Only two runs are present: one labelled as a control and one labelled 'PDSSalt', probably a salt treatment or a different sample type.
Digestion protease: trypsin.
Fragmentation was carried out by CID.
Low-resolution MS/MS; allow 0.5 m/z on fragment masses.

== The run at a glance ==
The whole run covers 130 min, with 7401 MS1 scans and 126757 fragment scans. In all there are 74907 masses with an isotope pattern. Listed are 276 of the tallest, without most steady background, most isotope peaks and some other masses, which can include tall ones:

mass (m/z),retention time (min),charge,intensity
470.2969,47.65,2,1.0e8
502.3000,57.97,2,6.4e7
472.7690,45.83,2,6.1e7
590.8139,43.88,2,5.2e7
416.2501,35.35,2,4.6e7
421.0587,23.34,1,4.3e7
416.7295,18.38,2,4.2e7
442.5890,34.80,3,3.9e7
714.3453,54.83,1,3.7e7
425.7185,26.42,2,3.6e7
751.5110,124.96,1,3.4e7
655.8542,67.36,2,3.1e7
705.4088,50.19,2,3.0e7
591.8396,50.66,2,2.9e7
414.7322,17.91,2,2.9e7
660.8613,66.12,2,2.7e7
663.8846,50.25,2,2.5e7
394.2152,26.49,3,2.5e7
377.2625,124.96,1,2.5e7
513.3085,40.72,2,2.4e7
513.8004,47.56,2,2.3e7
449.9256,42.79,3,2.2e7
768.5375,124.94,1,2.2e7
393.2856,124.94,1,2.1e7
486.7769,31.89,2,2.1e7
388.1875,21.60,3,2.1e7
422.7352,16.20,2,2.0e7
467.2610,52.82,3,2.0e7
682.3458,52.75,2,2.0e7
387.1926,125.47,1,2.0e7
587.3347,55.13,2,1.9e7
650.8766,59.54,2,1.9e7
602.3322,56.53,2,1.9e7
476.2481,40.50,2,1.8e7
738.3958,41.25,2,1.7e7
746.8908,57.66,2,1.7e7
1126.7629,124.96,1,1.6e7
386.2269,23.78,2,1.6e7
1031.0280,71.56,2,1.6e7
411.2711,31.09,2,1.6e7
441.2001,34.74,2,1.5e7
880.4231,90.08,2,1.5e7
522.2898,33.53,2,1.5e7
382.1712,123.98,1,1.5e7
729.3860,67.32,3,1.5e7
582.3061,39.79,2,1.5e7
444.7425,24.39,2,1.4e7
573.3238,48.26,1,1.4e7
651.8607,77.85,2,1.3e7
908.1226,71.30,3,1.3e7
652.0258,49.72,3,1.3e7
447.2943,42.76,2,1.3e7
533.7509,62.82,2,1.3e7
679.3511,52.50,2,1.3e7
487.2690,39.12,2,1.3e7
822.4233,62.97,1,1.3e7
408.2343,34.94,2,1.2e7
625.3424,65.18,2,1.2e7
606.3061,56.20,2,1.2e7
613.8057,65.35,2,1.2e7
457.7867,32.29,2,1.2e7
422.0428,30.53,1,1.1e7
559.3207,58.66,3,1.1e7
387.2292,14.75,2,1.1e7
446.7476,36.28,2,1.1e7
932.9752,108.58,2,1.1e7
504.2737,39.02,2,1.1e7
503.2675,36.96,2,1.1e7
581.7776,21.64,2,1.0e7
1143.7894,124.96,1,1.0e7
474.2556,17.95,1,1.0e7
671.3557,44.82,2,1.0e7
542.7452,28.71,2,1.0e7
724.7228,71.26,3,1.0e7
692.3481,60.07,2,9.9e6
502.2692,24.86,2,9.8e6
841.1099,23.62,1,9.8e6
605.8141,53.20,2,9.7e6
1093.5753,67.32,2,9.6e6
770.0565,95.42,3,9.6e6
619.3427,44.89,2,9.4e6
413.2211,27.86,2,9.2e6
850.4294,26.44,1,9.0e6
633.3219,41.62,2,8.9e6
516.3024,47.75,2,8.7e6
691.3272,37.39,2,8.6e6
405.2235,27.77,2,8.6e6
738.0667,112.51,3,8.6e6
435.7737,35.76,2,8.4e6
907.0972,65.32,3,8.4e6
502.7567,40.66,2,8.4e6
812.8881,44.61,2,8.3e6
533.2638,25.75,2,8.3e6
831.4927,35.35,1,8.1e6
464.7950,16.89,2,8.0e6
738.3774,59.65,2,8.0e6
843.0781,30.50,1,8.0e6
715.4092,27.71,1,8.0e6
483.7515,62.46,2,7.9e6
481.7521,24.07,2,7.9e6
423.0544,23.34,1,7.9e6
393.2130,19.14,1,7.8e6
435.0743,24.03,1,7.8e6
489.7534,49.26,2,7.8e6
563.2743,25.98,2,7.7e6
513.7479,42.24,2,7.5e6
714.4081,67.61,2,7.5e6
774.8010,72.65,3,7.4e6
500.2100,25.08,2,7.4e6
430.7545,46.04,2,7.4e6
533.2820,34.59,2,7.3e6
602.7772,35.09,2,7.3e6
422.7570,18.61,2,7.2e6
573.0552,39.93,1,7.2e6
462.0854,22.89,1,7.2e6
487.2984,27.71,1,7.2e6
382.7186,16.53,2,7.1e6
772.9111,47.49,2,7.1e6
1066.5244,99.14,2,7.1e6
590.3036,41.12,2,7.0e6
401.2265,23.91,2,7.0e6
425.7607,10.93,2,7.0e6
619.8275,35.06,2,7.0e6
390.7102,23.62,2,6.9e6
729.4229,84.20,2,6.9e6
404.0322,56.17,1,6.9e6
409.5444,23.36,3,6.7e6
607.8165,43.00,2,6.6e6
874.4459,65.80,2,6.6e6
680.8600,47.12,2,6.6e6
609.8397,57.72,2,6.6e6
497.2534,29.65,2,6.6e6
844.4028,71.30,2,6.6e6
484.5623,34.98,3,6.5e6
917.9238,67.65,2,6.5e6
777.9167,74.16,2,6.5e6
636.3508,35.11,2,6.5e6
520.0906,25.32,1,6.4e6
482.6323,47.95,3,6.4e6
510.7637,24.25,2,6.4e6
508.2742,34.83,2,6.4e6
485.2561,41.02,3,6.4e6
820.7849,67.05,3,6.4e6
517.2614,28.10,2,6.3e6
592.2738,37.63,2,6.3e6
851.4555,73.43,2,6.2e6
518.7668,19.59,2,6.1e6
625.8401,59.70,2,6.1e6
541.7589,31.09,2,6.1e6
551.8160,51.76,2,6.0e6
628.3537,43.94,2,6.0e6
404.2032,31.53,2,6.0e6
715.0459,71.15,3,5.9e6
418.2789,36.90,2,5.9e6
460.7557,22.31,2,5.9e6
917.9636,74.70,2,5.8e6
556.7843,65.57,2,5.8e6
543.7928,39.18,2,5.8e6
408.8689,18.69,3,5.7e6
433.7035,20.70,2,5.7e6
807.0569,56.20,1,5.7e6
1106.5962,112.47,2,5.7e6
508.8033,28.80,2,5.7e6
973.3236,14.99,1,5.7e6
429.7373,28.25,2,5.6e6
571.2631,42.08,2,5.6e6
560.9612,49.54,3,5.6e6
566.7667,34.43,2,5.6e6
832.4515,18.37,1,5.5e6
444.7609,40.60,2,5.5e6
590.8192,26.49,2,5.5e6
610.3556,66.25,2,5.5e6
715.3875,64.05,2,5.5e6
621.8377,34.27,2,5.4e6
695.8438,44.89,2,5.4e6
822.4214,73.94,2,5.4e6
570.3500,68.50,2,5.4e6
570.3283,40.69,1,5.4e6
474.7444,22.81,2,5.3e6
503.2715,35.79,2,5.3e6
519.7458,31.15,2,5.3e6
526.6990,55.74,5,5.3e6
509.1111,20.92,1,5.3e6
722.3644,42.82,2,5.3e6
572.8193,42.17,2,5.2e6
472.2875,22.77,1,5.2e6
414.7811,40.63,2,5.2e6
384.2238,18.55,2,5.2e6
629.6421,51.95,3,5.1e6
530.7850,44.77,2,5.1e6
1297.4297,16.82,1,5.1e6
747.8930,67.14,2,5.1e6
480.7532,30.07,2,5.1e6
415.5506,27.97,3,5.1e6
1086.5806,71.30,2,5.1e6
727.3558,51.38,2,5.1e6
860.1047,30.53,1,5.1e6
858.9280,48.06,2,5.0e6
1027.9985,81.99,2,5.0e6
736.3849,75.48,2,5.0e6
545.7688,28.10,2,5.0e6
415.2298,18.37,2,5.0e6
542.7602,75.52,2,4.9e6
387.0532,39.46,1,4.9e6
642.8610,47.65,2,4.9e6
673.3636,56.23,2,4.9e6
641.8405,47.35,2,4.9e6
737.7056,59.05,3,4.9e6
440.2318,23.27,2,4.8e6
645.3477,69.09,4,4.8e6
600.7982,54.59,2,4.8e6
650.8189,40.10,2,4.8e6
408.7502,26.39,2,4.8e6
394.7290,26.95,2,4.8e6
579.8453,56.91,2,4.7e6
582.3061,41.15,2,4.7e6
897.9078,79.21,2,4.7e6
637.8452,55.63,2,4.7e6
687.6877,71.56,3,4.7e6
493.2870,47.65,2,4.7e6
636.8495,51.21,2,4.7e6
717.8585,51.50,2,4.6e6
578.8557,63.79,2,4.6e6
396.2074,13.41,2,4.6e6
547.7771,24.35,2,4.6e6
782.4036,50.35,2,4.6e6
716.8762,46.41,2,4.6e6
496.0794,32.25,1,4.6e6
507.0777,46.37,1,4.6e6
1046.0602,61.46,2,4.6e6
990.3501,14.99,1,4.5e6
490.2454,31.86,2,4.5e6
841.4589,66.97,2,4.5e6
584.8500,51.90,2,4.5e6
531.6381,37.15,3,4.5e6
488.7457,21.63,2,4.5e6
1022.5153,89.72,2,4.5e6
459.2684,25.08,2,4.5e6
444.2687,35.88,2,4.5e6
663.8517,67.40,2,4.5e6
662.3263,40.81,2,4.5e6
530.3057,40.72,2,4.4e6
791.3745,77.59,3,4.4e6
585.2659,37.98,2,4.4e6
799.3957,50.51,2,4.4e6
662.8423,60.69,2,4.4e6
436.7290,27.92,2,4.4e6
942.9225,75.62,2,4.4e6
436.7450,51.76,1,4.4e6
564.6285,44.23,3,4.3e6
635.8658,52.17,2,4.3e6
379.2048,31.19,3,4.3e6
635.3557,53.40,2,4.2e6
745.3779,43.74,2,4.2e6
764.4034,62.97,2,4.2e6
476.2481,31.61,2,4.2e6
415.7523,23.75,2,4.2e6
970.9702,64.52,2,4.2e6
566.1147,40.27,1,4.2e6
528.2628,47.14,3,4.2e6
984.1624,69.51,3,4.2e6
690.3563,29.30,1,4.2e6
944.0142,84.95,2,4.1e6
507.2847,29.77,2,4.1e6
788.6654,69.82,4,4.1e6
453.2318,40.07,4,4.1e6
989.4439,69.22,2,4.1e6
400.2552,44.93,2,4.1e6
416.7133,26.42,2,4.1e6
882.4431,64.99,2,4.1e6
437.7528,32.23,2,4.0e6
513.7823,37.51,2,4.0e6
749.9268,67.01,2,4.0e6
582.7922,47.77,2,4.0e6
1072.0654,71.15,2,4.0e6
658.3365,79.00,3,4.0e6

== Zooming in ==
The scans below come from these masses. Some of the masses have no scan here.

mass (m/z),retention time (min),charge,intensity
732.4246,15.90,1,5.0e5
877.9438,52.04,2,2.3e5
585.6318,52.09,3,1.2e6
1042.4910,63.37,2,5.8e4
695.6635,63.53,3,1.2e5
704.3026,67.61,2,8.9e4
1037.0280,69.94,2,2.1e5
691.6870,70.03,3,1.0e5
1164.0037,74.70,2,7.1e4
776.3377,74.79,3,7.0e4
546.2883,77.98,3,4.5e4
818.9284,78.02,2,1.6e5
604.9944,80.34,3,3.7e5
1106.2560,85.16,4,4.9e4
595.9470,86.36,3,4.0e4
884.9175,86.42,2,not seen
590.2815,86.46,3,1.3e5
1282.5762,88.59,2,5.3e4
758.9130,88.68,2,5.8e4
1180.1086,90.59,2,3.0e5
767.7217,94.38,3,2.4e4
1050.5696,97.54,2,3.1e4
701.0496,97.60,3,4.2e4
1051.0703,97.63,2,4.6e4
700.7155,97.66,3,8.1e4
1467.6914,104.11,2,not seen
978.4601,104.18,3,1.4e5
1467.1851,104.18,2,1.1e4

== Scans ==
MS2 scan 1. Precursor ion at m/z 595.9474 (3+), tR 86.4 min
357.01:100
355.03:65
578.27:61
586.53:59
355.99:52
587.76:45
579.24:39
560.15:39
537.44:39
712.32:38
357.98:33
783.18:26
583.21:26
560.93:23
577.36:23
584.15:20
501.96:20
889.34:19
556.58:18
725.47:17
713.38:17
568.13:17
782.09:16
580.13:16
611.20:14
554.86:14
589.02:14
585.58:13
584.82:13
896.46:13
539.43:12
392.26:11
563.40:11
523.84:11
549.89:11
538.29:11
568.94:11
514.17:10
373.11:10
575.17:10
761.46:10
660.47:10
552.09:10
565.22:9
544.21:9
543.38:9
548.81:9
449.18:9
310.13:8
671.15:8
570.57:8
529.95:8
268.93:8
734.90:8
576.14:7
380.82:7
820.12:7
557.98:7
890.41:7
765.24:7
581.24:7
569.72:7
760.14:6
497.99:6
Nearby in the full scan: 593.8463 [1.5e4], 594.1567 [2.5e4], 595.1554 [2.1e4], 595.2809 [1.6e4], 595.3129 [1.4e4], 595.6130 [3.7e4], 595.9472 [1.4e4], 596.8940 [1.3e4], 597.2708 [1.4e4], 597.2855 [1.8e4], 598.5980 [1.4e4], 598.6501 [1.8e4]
Call: GM[+15.9949]LEEALEIATDADYK at M+1
How sure: 99%
Ion assignments:
y2 310.13
y5 611.20
y6 712.32
y7 783.18
y8 896.46
b7 760.14
b8 889.34
b9^2 501.96
b10^2 537.44
b15^2 820.12
y7-18 765.24
y6+i 713.38
b8+i 890.41

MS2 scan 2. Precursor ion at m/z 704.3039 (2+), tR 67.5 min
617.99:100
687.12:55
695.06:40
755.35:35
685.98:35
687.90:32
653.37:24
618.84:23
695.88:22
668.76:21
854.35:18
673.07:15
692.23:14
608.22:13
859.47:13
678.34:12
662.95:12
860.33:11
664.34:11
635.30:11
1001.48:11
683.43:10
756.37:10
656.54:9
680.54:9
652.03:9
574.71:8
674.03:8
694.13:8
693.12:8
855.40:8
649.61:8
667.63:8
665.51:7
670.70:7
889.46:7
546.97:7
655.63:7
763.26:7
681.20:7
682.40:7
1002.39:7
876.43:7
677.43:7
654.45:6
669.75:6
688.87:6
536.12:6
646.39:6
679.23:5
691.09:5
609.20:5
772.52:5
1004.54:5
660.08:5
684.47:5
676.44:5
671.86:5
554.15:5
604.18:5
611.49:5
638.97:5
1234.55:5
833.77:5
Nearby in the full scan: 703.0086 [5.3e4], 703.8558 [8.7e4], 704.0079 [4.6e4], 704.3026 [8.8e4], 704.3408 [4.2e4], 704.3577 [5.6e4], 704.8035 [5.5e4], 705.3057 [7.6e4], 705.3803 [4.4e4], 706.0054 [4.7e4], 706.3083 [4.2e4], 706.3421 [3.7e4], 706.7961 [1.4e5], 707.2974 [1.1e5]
Call: DGSFFVFC[+57.0215]EGSR
How sure: 99%
Ion assignments:
y5 608.22
y6 755.35
y7 854.35
y8 1001.48
y9^2 574.71
b5 554.15
b6 653.37
b6-18 635.30
parent-18^2 695.06
y5+i 609.20
b6+i 654.45
y6+i 756.37
y7+i 855.40
y8+i 1002.39

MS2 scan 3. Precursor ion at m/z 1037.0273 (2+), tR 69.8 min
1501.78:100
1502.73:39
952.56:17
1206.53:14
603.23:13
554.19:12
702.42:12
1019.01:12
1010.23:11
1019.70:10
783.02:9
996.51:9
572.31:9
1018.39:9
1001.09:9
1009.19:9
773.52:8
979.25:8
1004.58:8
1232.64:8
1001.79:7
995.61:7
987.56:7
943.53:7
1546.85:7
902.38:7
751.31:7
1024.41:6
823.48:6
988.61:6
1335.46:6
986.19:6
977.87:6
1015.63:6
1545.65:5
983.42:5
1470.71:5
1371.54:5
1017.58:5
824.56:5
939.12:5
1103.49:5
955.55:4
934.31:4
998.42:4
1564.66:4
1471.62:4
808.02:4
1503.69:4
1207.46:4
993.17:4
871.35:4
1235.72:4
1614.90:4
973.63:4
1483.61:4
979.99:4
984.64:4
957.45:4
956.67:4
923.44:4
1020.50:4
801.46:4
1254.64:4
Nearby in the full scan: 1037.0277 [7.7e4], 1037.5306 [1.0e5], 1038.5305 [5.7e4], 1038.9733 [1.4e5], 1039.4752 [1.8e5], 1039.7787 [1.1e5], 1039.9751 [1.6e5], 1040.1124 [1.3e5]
Call: ETVEIPATENSTVVWELR
How sure: 90%
Ion assignments:
y4 603.23
y5 702.42
y6 801.46
y7 902.38
y10 1232.64
y13 1501.78
y14 1614.90
y14^2 808.02
b5 572.31
b13 1371.54
b14 1470.71
b5-18 554.19
b8-18 823.48
b9-18 952.56
b12-18 1254.64
b14+i 1471.62
y13+i 1502.73

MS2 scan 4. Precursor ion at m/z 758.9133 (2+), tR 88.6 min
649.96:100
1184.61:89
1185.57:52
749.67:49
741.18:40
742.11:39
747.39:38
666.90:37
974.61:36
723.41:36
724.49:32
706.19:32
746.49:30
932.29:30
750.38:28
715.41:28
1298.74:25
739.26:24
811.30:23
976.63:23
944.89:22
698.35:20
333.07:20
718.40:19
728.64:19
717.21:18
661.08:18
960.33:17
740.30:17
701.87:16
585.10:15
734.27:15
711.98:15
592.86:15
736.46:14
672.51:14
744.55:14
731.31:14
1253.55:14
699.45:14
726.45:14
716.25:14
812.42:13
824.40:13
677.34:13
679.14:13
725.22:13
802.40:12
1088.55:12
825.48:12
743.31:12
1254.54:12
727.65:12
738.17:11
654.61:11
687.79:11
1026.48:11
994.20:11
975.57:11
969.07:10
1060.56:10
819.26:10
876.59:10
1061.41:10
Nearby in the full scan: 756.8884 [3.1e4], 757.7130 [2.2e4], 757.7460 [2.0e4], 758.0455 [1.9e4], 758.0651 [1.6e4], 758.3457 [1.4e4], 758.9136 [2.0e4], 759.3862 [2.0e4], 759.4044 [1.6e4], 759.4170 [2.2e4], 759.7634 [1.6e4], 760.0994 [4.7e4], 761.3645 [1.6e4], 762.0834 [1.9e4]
Call: AFNPIYIIQYFK
How sure: 99%
Ion assignments:
y4 585.10
y5 698.35
y6 811.30
y7 974.61
y9 1184.61
y9^2 592.86
y10 1298.74
y10^2 649.96
y11^2 723.41
b3 333.07
b6 706.19
b7 819.26
b8 932.29
b9 1060.56
b7-17 802.40
parent-18^2 749.67
y6+i 812.42
y7+i 975.57
y9+i 1185.57

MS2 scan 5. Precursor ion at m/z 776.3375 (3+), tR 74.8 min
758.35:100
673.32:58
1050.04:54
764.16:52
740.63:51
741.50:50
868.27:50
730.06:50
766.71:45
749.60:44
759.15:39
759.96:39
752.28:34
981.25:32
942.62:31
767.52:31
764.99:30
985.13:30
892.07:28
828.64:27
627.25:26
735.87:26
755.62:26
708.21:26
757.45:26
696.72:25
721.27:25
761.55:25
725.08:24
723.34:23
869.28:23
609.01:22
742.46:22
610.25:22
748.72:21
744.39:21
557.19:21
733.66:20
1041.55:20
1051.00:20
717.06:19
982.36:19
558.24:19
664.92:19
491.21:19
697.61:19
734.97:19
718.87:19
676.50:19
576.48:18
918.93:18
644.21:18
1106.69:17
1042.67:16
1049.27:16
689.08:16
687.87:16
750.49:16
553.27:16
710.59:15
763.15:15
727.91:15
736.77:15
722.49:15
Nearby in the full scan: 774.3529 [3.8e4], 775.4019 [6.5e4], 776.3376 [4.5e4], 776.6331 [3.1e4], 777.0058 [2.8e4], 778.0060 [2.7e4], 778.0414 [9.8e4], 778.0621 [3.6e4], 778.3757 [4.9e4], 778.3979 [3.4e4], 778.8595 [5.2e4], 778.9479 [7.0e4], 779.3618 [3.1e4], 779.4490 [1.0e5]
Call: EIEASDMSALQAVIC[+57.0215]C[+57.0215]DEER at M+1
How sure: 65%
Lower-ranked matches: other (35%)
Ion assignments:
y5 708.21
y6 868.27
y7 981.25
y11^2 696.72
y16^2 942.62
b13^2 673.32
b14^2 730.06
b6-18 627.25
y6+i 869.28
y7+i 982.36

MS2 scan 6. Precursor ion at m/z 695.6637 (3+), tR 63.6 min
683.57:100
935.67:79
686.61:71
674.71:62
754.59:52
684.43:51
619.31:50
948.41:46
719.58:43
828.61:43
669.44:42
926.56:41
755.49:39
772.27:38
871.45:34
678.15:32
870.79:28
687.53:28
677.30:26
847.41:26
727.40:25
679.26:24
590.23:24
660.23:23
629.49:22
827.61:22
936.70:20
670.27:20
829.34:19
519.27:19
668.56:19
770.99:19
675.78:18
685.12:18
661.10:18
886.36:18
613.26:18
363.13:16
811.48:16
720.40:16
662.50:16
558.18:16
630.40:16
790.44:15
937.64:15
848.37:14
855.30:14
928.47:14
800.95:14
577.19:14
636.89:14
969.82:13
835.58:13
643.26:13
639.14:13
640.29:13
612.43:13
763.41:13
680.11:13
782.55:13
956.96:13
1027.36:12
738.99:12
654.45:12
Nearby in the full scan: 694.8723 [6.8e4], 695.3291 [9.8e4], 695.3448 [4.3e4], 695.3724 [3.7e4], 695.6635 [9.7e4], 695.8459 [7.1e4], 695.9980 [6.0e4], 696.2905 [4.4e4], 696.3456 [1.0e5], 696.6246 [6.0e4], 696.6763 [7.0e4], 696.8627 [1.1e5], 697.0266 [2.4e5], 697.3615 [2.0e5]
Call: IANLFDEETPQVYTAC[+57.0215]GR at M+1
How sure: 30%
Lower-ranked matches: other (70%)
Ion assignments:
y6 727.40
y13^2 763.41
b14^2 811.48

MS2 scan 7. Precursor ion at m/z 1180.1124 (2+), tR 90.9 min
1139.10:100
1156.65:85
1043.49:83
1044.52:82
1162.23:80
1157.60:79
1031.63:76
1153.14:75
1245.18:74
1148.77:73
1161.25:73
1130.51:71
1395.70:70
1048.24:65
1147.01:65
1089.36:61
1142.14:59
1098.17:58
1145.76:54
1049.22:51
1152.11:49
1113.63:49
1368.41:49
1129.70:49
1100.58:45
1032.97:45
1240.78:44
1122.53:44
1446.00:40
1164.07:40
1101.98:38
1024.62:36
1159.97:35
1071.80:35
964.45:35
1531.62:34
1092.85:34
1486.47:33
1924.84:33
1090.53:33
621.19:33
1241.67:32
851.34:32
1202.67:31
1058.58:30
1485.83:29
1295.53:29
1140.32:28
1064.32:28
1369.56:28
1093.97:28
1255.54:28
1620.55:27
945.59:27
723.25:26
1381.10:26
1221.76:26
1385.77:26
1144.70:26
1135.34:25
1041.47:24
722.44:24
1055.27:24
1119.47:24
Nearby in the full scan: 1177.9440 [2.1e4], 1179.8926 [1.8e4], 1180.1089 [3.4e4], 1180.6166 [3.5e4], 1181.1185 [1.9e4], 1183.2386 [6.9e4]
Call: SLLQSDALYQYILETSVYPR
How sure: 90%
Ion assignments:
y5 621.19
y6 722.44
y7 851.34
y8 964.45
y10 1240.78
y12 1531.62
b10 1119.47
b12 1395.70
b17 1924.84
y10+i 1241.67

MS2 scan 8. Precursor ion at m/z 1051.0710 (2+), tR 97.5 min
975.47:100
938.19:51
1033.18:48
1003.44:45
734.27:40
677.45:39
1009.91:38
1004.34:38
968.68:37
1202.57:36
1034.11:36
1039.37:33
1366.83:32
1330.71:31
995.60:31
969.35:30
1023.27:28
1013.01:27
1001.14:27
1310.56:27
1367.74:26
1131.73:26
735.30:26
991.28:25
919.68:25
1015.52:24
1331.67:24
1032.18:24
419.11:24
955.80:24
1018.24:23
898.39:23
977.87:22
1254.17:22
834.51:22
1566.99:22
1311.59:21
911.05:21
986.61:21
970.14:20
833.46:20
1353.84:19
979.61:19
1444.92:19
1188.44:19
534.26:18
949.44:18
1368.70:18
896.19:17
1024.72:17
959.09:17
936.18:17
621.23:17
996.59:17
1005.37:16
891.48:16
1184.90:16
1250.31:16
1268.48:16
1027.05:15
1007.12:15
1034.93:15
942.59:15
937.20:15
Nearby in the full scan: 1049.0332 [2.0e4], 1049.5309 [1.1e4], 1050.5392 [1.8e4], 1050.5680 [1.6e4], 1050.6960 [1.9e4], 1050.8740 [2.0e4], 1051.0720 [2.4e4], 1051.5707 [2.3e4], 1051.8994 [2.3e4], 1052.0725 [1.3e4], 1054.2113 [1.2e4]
Call: EVDSLLLGAAQGLVLSDPFR at M+1
How sure: 99%
Ion assignments:
y3 419.11
y4 534.26
y5 621.23
y6 734.27
y7 833.46
y9 1003.44
y10 1131.73
y11 1202.57
y13 1330.71
b9 898.39
b10 969.35
b14 1366.83
b16 1566.99
y13+i 1331.67
b14+i 1367.74

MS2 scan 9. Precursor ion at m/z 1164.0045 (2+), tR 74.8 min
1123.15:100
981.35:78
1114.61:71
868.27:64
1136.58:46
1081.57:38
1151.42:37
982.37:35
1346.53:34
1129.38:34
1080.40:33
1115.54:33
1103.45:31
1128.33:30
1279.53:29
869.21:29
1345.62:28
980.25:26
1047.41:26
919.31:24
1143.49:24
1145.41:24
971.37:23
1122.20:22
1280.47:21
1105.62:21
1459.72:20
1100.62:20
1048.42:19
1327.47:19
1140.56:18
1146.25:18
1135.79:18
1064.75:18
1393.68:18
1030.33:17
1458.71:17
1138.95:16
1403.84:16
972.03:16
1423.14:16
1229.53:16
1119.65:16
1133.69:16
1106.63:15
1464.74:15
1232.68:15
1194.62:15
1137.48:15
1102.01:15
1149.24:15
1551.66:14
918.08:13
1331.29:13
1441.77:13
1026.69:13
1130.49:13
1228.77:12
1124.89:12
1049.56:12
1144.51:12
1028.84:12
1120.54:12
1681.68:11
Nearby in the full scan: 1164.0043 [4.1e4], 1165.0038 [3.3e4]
Call: EIEASDMSALQAVIC[+57.0215]C[+57.0215]DEER at M+1
How sure: 90%
Ion assignments:
y6 868.27
y7 981.35
y8 1080.40
y9 1151.42
y10 1279.53
y14 1681.68
b10 1047.41
b13 1345.62
b14 1458.71
b12-17 1229.53
y6+i 869.21
y7+i 982.37
b10+i 1048.42
y10+i 1280.47

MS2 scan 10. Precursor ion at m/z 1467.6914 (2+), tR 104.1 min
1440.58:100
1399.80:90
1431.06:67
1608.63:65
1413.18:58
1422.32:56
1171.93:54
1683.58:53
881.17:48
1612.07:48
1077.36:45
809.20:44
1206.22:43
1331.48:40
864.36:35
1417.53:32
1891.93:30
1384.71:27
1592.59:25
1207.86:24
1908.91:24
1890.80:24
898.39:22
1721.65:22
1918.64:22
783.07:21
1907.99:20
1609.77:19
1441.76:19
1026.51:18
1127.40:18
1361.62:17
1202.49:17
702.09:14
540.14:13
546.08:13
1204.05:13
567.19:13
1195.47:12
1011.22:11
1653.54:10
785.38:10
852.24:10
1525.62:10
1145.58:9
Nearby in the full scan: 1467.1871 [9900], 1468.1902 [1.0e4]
Call: IEDAVDAAIQWLDANQLGEVDEFEDK at M+1
How sure: 90%
Ion assignments:
y7 881.17
y14 1608.63
y15 1721.65
y21^2 1204.05
b8 785.38
b9 898.39
b10 1026.51
b13 1440.58
y15-18^2 852.24
y16-17 1890.80
b11-17 1195.47
b13+i 1441.76
y14+i 1609.77
y16-17+i 1891.93

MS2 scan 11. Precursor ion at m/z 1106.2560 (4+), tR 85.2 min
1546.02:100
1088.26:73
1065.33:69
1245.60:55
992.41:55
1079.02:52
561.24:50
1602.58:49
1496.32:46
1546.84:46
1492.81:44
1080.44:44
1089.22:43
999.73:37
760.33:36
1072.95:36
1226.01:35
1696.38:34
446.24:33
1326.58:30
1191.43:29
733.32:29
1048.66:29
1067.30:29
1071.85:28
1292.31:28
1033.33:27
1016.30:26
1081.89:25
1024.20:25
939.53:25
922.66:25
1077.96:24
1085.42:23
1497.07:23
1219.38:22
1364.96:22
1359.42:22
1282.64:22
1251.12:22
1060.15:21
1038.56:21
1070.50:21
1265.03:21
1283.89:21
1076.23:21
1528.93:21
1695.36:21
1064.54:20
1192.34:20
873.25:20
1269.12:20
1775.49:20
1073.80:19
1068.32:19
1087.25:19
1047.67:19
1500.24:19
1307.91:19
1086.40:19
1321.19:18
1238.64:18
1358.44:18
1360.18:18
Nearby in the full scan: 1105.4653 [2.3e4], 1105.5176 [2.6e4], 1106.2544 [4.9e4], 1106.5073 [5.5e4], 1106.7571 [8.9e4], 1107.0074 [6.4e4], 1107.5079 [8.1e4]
Call: [+42.0106]-AAETFLFTSESVNEGHPDKLC[+57.0215]DQVSDAVLDAC[+57.0215]LAQDPDSK
How sure: 85%
Lower-ranked matches: other (15%)
Ion assignments:
y4 446.24
y5 561.24
y7 760.33
y8 873.25
y11 1219.38
y19^2 1024.20
b24^2 1359.42
b27^2 1496.32
b28^2 1546.02
b29^2 1602.58
b31^2 1695.36
b32^2 1775.49
b36^3 1326.58
y9 or y28^3 1033.33

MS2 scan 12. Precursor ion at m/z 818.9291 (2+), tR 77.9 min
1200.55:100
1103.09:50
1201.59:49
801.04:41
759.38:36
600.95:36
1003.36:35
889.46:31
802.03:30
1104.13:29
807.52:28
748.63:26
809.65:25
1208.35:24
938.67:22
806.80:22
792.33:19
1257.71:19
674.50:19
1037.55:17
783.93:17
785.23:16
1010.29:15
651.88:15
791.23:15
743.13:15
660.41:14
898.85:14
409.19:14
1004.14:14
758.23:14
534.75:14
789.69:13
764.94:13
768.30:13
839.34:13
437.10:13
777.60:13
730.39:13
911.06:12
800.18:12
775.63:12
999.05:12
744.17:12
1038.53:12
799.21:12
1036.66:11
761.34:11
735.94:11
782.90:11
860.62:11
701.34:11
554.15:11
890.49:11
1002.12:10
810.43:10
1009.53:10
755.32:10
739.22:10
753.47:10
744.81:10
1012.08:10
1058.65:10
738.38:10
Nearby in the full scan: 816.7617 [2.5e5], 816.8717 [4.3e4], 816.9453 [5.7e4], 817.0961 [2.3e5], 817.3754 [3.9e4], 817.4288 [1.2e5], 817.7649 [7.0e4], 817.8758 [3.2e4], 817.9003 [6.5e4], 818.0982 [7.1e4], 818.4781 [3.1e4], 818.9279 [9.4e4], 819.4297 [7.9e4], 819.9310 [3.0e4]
Call: FAAFPTIMDINQIR
How sure: 90%
Ion assignments:
y6 758.23
y7 889.46
y10 1200.55
y10^2 600.95
y11^2 674.50
b4 437.10
b7-18 730.39
a4 409.19
y7+i 890.49
y10+i 1201.59

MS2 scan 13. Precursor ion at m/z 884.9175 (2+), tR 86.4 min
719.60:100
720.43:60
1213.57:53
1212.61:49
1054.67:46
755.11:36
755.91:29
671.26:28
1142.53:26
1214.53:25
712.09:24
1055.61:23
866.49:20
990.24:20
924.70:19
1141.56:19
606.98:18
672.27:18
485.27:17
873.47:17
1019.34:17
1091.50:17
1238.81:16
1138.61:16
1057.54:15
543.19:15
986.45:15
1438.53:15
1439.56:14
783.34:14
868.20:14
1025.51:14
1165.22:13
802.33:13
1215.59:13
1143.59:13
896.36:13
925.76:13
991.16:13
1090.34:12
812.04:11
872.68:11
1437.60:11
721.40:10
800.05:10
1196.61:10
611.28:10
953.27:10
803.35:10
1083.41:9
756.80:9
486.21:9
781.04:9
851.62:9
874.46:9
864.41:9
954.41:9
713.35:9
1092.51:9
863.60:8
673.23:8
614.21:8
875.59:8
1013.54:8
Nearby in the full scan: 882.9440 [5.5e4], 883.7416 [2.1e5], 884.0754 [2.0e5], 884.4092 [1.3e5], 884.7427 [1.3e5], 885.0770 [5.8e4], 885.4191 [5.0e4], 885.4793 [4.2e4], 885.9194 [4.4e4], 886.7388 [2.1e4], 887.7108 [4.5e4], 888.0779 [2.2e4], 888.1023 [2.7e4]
Call: GMLEEALEIATDADYK
How sure: 90%
Ion assignments:
y5 611.28
y7 783.34
y8 896.36
y9 1025.51
y10 1138.61
b8 873.47
b9 986.45
b10 1057.54
b8+i 874.46

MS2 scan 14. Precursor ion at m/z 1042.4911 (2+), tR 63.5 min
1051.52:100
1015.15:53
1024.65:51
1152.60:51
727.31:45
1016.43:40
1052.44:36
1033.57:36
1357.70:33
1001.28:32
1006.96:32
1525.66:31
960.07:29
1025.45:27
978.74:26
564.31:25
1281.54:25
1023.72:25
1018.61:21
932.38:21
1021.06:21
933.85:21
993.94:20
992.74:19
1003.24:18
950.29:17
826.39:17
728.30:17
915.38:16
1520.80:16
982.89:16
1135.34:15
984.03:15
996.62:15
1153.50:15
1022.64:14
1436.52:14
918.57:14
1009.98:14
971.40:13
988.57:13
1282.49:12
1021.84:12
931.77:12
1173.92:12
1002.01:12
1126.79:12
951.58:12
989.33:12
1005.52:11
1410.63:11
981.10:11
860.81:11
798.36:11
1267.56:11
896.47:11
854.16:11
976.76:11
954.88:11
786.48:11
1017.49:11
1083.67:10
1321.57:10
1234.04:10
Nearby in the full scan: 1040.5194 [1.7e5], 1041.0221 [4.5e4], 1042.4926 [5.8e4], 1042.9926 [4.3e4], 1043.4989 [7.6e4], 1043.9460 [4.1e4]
Call: IANLFDEETPQVYTAC[+57.0215]GR
How sure: 99%
Ion assignments:
y5 564.31
y6 727.31
y7 826.39
y9 1051.52
y10 1152.60
y11 1281.54
y12 1410.63
y13 1525.66
b8 932.38
b12 1357.70
b13 1520.80
b7-17 786.48
b8-17 915.38
b9-17 1016.43
a9 1005.52
y6+i 728.30
b9-17+i 1017.49
y9+i 1052.44
y10+i 1153.50
y11+i 1282.49

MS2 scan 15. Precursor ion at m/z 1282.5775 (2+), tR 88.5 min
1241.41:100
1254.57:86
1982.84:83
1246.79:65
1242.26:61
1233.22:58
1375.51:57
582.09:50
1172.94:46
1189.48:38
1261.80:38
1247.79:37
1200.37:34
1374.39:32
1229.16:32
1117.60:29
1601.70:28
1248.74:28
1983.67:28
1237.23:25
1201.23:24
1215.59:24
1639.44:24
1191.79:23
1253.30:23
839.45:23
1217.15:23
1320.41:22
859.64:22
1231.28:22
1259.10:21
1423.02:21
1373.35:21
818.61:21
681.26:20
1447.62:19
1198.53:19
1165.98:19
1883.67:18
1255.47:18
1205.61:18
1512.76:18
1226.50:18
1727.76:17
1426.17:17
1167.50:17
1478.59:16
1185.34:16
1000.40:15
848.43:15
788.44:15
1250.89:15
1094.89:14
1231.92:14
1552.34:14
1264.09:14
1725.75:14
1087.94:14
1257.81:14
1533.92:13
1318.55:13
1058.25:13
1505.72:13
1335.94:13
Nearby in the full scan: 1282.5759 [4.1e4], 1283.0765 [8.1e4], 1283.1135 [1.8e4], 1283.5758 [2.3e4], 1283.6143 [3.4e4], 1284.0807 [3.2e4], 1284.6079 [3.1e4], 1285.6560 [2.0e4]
Call: DFPVPYVNSAVEEDYSAVGGGYTQ
How sure: 90%
Ion assignments:
y6 582.09
y7 681.26
y9 839.45
y11 1117.60
y12 1246.79
y13 1375.51
b11 1189.48
b12 1318.55
b13 1447.62
b15 1725.75
b17 1883.67
b18 1982.84
y12+i 1247.79
b18+i 1983.67

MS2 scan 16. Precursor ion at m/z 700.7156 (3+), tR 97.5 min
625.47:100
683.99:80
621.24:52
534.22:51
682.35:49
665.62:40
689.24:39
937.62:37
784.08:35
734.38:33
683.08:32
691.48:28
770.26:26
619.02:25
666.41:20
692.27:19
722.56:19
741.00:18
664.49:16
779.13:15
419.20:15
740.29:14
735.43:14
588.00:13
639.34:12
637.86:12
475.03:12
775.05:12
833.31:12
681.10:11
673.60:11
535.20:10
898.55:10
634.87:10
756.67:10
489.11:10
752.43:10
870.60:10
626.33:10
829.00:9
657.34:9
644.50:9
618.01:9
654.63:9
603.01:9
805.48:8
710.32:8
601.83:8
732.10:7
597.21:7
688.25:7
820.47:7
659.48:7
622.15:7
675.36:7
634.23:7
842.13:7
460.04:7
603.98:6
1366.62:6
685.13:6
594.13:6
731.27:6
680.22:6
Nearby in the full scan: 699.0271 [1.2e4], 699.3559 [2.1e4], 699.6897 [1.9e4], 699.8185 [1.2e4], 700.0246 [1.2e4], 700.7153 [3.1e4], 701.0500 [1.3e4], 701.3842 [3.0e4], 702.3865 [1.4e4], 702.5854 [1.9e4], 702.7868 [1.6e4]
Call: EVDSLLLGAAQGLVLSDPFR
How sure: 90%
Ion assignments:
y3 419.20
y4 534.22
y5 621.24
y6 734.38
y7 833.31
y11^2 601.83
y13^2 665.62
y14^2 722.56
y15^2 779.13
b6 657.34
b9 898.55
b13^2 634.23
b14 1366.62
b14^2 683.99
b15^2 740.29
b16^2 784.08
b6-18 639.34
b7-18 752.43
b13-18^2 625.47
b16-18^2 775.05
y4+i 535.20
y5+i 622.15
y6+i 735.43

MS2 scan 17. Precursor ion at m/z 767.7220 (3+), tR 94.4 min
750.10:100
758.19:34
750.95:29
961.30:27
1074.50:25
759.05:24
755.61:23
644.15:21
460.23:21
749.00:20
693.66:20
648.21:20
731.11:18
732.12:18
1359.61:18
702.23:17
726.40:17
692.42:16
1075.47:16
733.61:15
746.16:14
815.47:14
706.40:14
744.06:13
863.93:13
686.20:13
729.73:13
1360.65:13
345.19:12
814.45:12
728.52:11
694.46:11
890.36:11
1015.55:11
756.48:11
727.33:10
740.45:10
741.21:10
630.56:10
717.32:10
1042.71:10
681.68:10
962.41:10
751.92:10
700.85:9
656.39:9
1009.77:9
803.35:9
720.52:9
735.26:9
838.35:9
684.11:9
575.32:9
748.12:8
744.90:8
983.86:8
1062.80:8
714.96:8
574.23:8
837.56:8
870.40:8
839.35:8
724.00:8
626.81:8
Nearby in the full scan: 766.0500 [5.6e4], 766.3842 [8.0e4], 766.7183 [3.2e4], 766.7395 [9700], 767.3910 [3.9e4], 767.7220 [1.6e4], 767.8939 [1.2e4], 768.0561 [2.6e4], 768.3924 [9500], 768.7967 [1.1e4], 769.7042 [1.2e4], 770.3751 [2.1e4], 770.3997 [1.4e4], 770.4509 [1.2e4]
Call: IVEGDINEMEGVVLEVEDIAK
How sure: 90%
Ion assignments:
y5 575.32
y7 803.35
y9 1015.55
y15^2 838.35
b8 870.40
b12^2 644.15
b13^2 693.66
b14^2 750.10
b15^2 814.45
b16^2 863.93
b19^2 1042.71
y6-18 656.39

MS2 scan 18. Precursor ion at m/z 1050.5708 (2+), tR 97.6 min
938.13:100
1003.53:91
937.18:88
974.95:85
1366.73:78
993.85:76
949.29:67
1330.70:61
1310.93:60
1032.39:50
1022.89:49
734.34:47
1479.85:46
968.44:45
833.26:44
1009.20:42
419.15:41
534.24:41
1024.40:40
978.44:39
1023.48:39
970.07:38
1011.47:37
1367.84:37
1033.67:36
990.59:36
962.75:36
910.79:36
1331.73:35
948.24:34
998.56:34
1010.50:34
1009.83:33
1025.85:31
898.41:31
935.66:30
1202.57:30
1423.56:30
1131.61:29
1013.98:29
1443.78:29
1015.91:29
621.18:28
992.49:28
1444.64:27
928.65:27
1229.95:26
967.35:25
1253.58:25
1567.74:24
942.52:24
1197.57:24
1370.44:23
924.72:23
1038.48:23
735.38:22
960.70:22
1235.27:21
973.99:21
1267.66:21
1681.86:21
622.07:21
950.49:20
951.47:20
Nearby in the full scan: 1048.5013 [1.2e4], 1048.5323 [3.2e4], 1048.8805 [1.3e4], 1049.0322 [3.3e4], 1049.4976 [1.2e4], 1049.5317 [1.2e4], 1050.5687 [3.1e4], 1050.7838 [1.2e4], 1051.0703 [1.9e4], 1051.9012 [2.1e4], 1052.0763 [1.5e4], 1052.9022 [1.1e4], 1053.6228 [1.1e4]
The same neutral mass as scan 16, in a different charge state and at about the same time. Recurring here: that scan's b9, b14, y3, y4, y5 and y6.
Call: EVDSLLLGAAQGLVLSDPFR
How sure: 99%
Ion assignments:
y3 419.15
y4 534.24
y5 621.18
y6 734.34
y9 1003.53
y10 1131.61
y11 1202.57
y13 1330.70
y14 1443.78
b9 898.41
b13 1267.66
b14 1366.73
b15 1479.85
b17 1681.86
y6+i 735.38
y13+i 1331.73
b14+i 1367.84
y14+i 1444.64

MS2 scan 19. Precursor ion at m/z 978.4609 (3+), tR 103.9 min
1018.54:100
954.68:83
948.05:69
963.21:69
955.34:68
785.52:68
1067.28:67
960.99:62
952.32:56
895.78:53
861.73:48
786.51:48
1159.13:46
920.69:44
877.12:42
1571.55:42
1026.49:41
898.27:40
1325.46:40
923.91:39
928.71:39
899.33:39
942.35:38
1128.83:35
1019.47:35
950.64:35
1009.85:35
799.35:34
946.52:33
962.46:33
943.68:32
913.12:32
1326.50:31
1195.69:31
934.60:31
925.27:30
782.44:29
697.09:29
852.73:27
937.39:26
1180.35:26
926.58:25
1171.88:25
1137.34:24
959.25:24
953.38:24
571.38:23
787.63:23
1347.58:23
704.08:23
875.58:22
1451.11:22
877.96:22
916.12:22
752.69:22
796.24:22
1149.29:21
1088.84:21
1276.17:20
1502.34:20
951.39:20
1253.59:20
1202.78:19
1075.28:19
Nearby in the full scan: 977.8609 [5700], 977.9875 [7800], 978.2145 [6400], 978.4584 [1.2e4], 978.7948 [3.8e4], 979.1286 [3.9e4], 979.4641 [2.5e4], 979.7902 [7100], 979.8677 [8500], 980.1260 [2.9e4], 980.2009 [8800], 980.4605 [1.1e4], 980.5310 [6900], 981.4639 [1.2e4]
Call: IEDAVDAAIQWLDANQLGEVDEFEDK
How sure: 90%
Ion assignments:
y9 1067.28
y10 1180.35
y15^2 861.73
y16^2 954.68
y17^2 1018.54
y18^2 1075.28
y22^2 1253.59
b9 898.27
b10 1026.49
b12 1325.46
b16^2 877.12
b18^2 962.46
b12+i 1326.50

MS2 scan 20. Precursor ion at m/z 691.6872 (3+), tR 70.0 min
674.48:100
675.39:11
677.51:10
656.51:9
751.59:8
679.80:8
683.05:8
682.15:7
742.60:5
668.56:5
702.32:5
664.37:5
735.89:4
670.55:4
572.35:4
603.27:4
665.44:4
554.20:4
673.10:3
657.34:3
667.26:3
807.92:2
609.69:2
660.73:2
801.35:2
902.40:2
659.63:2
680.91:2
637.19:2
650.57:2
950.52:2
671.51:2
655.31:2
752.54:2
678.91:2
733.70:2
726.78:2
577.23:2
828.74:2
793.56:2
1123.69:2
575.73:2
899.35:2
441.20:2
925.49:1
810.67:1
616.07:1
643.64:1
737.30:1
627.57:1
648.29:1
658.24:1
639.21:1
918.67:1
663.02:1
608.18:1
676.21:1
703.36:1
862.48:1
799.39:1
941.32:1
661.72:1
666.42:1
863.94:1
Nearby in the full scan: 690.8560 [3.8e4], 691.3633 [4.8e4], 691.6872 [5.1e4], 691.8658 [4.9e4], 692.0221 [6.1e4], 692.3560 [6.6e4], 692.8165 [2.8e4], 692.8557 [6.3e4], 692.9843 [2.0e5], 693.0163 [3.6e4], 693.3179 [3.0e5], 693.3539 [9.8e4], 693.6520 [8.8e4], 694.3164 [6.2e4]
The same neutral mass as scan 3, in a different charge state and at about the same time. The peaks in common include that scan's b5, y4, y5, y6, y7 and y14^2.
Call: ETVEIPATENSTVVWELR
How sure: 90%
Ion assignments:
y4 603.27
y5 702.32
y6 801.35
y7 902.40
y11^2 667.26
y13^2 751.59
y14^2 807.92
b5 572.35
b14^2 735.89
b5-18 554.20
b13-18^2 677.51
y5+i 703.36

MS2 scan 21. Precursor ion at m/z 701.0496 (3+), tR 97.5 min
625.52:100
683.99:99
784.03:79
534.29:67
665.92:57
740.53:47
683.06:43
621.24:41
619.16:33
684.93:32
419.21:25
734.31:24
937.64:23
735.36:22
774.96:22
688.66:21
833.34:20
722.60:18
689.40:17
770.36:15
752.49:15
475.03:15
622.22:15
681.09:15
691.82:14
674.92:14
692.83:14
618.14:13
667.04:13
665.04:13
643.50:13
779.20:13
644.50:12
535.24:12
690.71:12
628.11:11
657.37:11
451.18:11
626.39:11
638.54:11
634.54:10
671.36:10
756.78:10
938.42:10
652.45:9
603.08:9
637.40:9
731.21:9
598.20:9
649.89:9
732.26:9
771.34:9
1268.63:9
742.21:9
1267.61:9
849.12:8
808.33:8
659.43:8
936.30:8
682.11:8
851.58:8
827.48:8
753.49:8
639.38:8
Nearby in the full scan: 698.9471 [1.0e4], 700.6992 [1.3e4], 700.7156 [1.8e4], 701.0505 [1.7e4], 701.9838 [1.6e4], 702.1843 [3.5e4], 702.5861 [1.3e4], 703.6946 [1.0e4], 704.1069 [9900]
Call: EVDSLLLGAAQGLVLSDPFR at M+1
How sure: 99%
Ion assignments:
y3 419.21
y4 534.29
y5 621.24
y6 734.31
y7 833.34
y12^2 637.40
y13^2 665.92
y14^2 722.60
y15^2 779.20
y18^2 936.30
b6 657.37
b7 770.36
b8 827.48
b13 1267.61
b13^2 634.54
b14^2 683.99
b15^2 740.53
b16^2 784.03
b13-18^2 625.52
b14-18^2 674.92
b16-18^2 774.96
y4+i 535.24
y5+i 622.22
b7+i 771.34

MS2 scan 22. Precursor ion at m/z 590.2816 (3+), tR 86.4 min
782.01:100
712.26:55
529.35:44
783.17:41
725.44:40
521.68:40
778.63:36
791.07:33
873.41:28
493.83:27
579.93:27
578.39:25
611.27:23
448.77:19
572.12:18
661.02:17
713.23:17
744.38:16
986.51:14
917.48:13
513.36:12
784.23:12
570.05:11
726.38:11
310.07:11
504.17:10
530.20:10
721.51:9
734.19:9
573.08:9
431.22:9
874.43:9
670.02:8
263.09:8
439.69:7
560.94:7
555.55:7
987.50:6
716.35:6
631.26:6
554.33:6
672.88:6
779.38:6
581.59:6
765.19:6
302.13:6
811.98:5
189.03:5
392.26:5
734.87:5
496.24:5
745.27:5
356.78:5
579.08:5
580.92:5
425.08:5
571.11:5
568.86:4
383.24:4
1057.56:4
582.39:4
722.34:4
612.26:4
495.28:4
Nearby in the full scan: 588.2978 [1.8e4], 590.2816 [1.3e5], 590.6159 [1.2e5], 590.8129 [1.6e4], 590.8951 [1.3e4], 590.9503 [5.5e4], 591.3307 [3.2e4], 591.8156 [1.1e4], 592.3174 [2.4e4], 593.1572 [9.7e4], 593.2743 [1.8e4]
The same neutral mass as scan 13, in a different charge state and at about the same time. Recurring here: that scan's b8, b9, b10 and y5.
Call: GMLEEALEIATDADYK
How sure: 99%
Ion assignments:
y2 310.07
y3 425.08
y4 496.24
y5 611.27
y6 712.26
y6^2 356.78
y7^2 392.26
y8^2 448.77
y9^2 513.36
y10^2 570.05
y12^2 670.02
y13^2 734.19
y14^2 791.07
b2 189.03
b3 302.13
b4 431.22
b6 631.26
b7 744.38
b8 873.41
b9 986.51
b9^2 493.83
b10 1057.56
b10^2 529.35
b11^2 579.93
b13^2 672.88
b15^2 811.98
y8-18^2 439.69
y12-18^2 661.02
y13-18^2 725.44
y14-18^2 782.01
b14-18^2 721.51
a7 716.35
y5+i 612.26
y6+i 713.23
b7+i 745.27
b8+i 874.43
b9+i 987.50

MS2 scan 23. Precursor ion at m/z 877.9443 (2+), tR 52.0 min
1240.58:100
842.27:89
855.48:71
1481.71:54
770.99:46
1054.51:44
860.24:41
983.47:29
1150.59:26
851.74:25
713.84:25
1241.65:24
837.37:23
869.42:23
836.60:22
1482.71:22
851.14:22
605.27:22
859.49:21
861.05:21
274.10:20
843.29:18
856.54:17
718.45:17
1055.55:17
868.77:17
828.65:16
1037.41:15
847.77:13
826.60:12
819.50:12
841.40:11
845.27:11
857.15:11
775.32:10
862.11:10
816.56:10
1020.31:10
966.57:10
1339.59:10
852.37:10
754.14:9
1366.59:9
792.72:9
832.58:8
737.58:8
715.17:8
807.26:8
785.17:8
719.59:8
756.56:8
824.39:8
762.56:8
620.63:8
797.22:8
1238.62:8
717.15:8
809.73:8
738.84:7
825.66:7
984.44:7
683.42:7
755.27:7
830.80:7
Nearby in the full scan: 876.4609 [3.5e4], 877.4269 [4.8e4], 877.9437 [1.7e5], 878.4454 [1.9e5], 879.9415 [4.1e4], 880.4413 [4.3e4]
Call: TLNSVWAQHLSEDVR
How sure: 99%
Ion assignments:
y2 274.10
y5 605.27
y6 718.45
y7 855.48
y8 983.47
y9 1054.51
y10 1240.58
y11 1339.59
y12^2 713.84
y13^2 770.99
b9 1037.41
b10 1150.59
b12 1366.59
b13 1481.71
y7-18 837.37
b6-18 683.42
parent-18^2 868.77
y6+i 719.59
y7+i 856.54
y8+i 984.44
y9+i 1055.55
y10+i 1241.65
b13+i 1482.71

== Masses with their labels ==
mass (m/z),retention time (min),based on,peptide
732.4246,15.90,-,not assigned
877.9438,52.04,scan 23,TLNSVWAQHLSEDVR
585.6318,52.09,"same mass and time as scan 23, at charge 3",TLNSVWAQHLSEDVR
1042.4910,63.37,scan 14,IANLFDEETPQVYTAC[+57.0215]GR
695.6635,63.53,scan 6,IANLFDEETPQVYTAC[+57.0215]GR at M+1 (only a guess)
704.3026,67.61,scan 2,DGSFFVFC[+57.0215]EGSR
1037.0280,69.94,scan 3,ETVEIPATENSTVVWELR
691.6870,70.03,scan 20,ETVEIPATENSTVVWELR
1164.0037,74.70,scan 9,EIEASDMSALQAVIC[+57.0215]C[+57.0215]DEER at M+1
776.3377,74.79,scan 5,EIEASDMSALQAVIC[+57.0215]C[+57.0215]DEER at M+1 (uncertain)
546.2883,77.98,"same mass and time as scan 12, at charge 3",FAAFPTIMDINQIR
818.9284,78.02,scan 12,FAAFPTIMDINQIR
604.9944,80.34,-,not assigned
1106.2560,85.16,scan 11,[+42.0106]-AAETFLFTSESVNEGHPDKLC[+57.0215]DQVSDAVLDAC[+57.0215]LAQDPDSK
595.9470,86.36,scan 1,GM[+15.9949]LEEALEIATDADYK at M+1
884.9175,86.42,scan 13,GMLEEALEIATDADYK
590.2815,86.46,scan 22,GMLEEALEIATDADYK
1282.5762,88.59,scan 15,DFPVPYVNSAVEEDYSAVGGGYTQ
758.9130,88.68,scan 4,AFNPIYIIQYFK
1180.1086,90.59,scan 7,SLLQSDALYQYILETSVYPR
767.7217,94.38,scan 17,IVEGDINEMEGVVLEVEDIAK
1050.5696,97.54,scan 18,EVDSLLLGAAQGLVLSDPFR
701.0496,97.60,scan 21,EVDSLLLGAAQGLVLSDPFR at M+1
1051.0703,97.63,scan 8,EVDSLLLGAAQGLVLSDPFR at M+1
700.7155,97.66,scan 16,EVDSLLLGAAQGLVLSDPFR
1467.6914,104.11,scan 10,IEDAVDAAIQWLDANQLGEVDEFEDK at M+1
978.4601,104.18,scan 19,IEDAVDAAIQWLDANQLGEVDEFEDK
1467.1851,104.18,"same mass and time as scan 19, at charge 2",IEDAVDAAIQWLDANQLGEVDEFEDK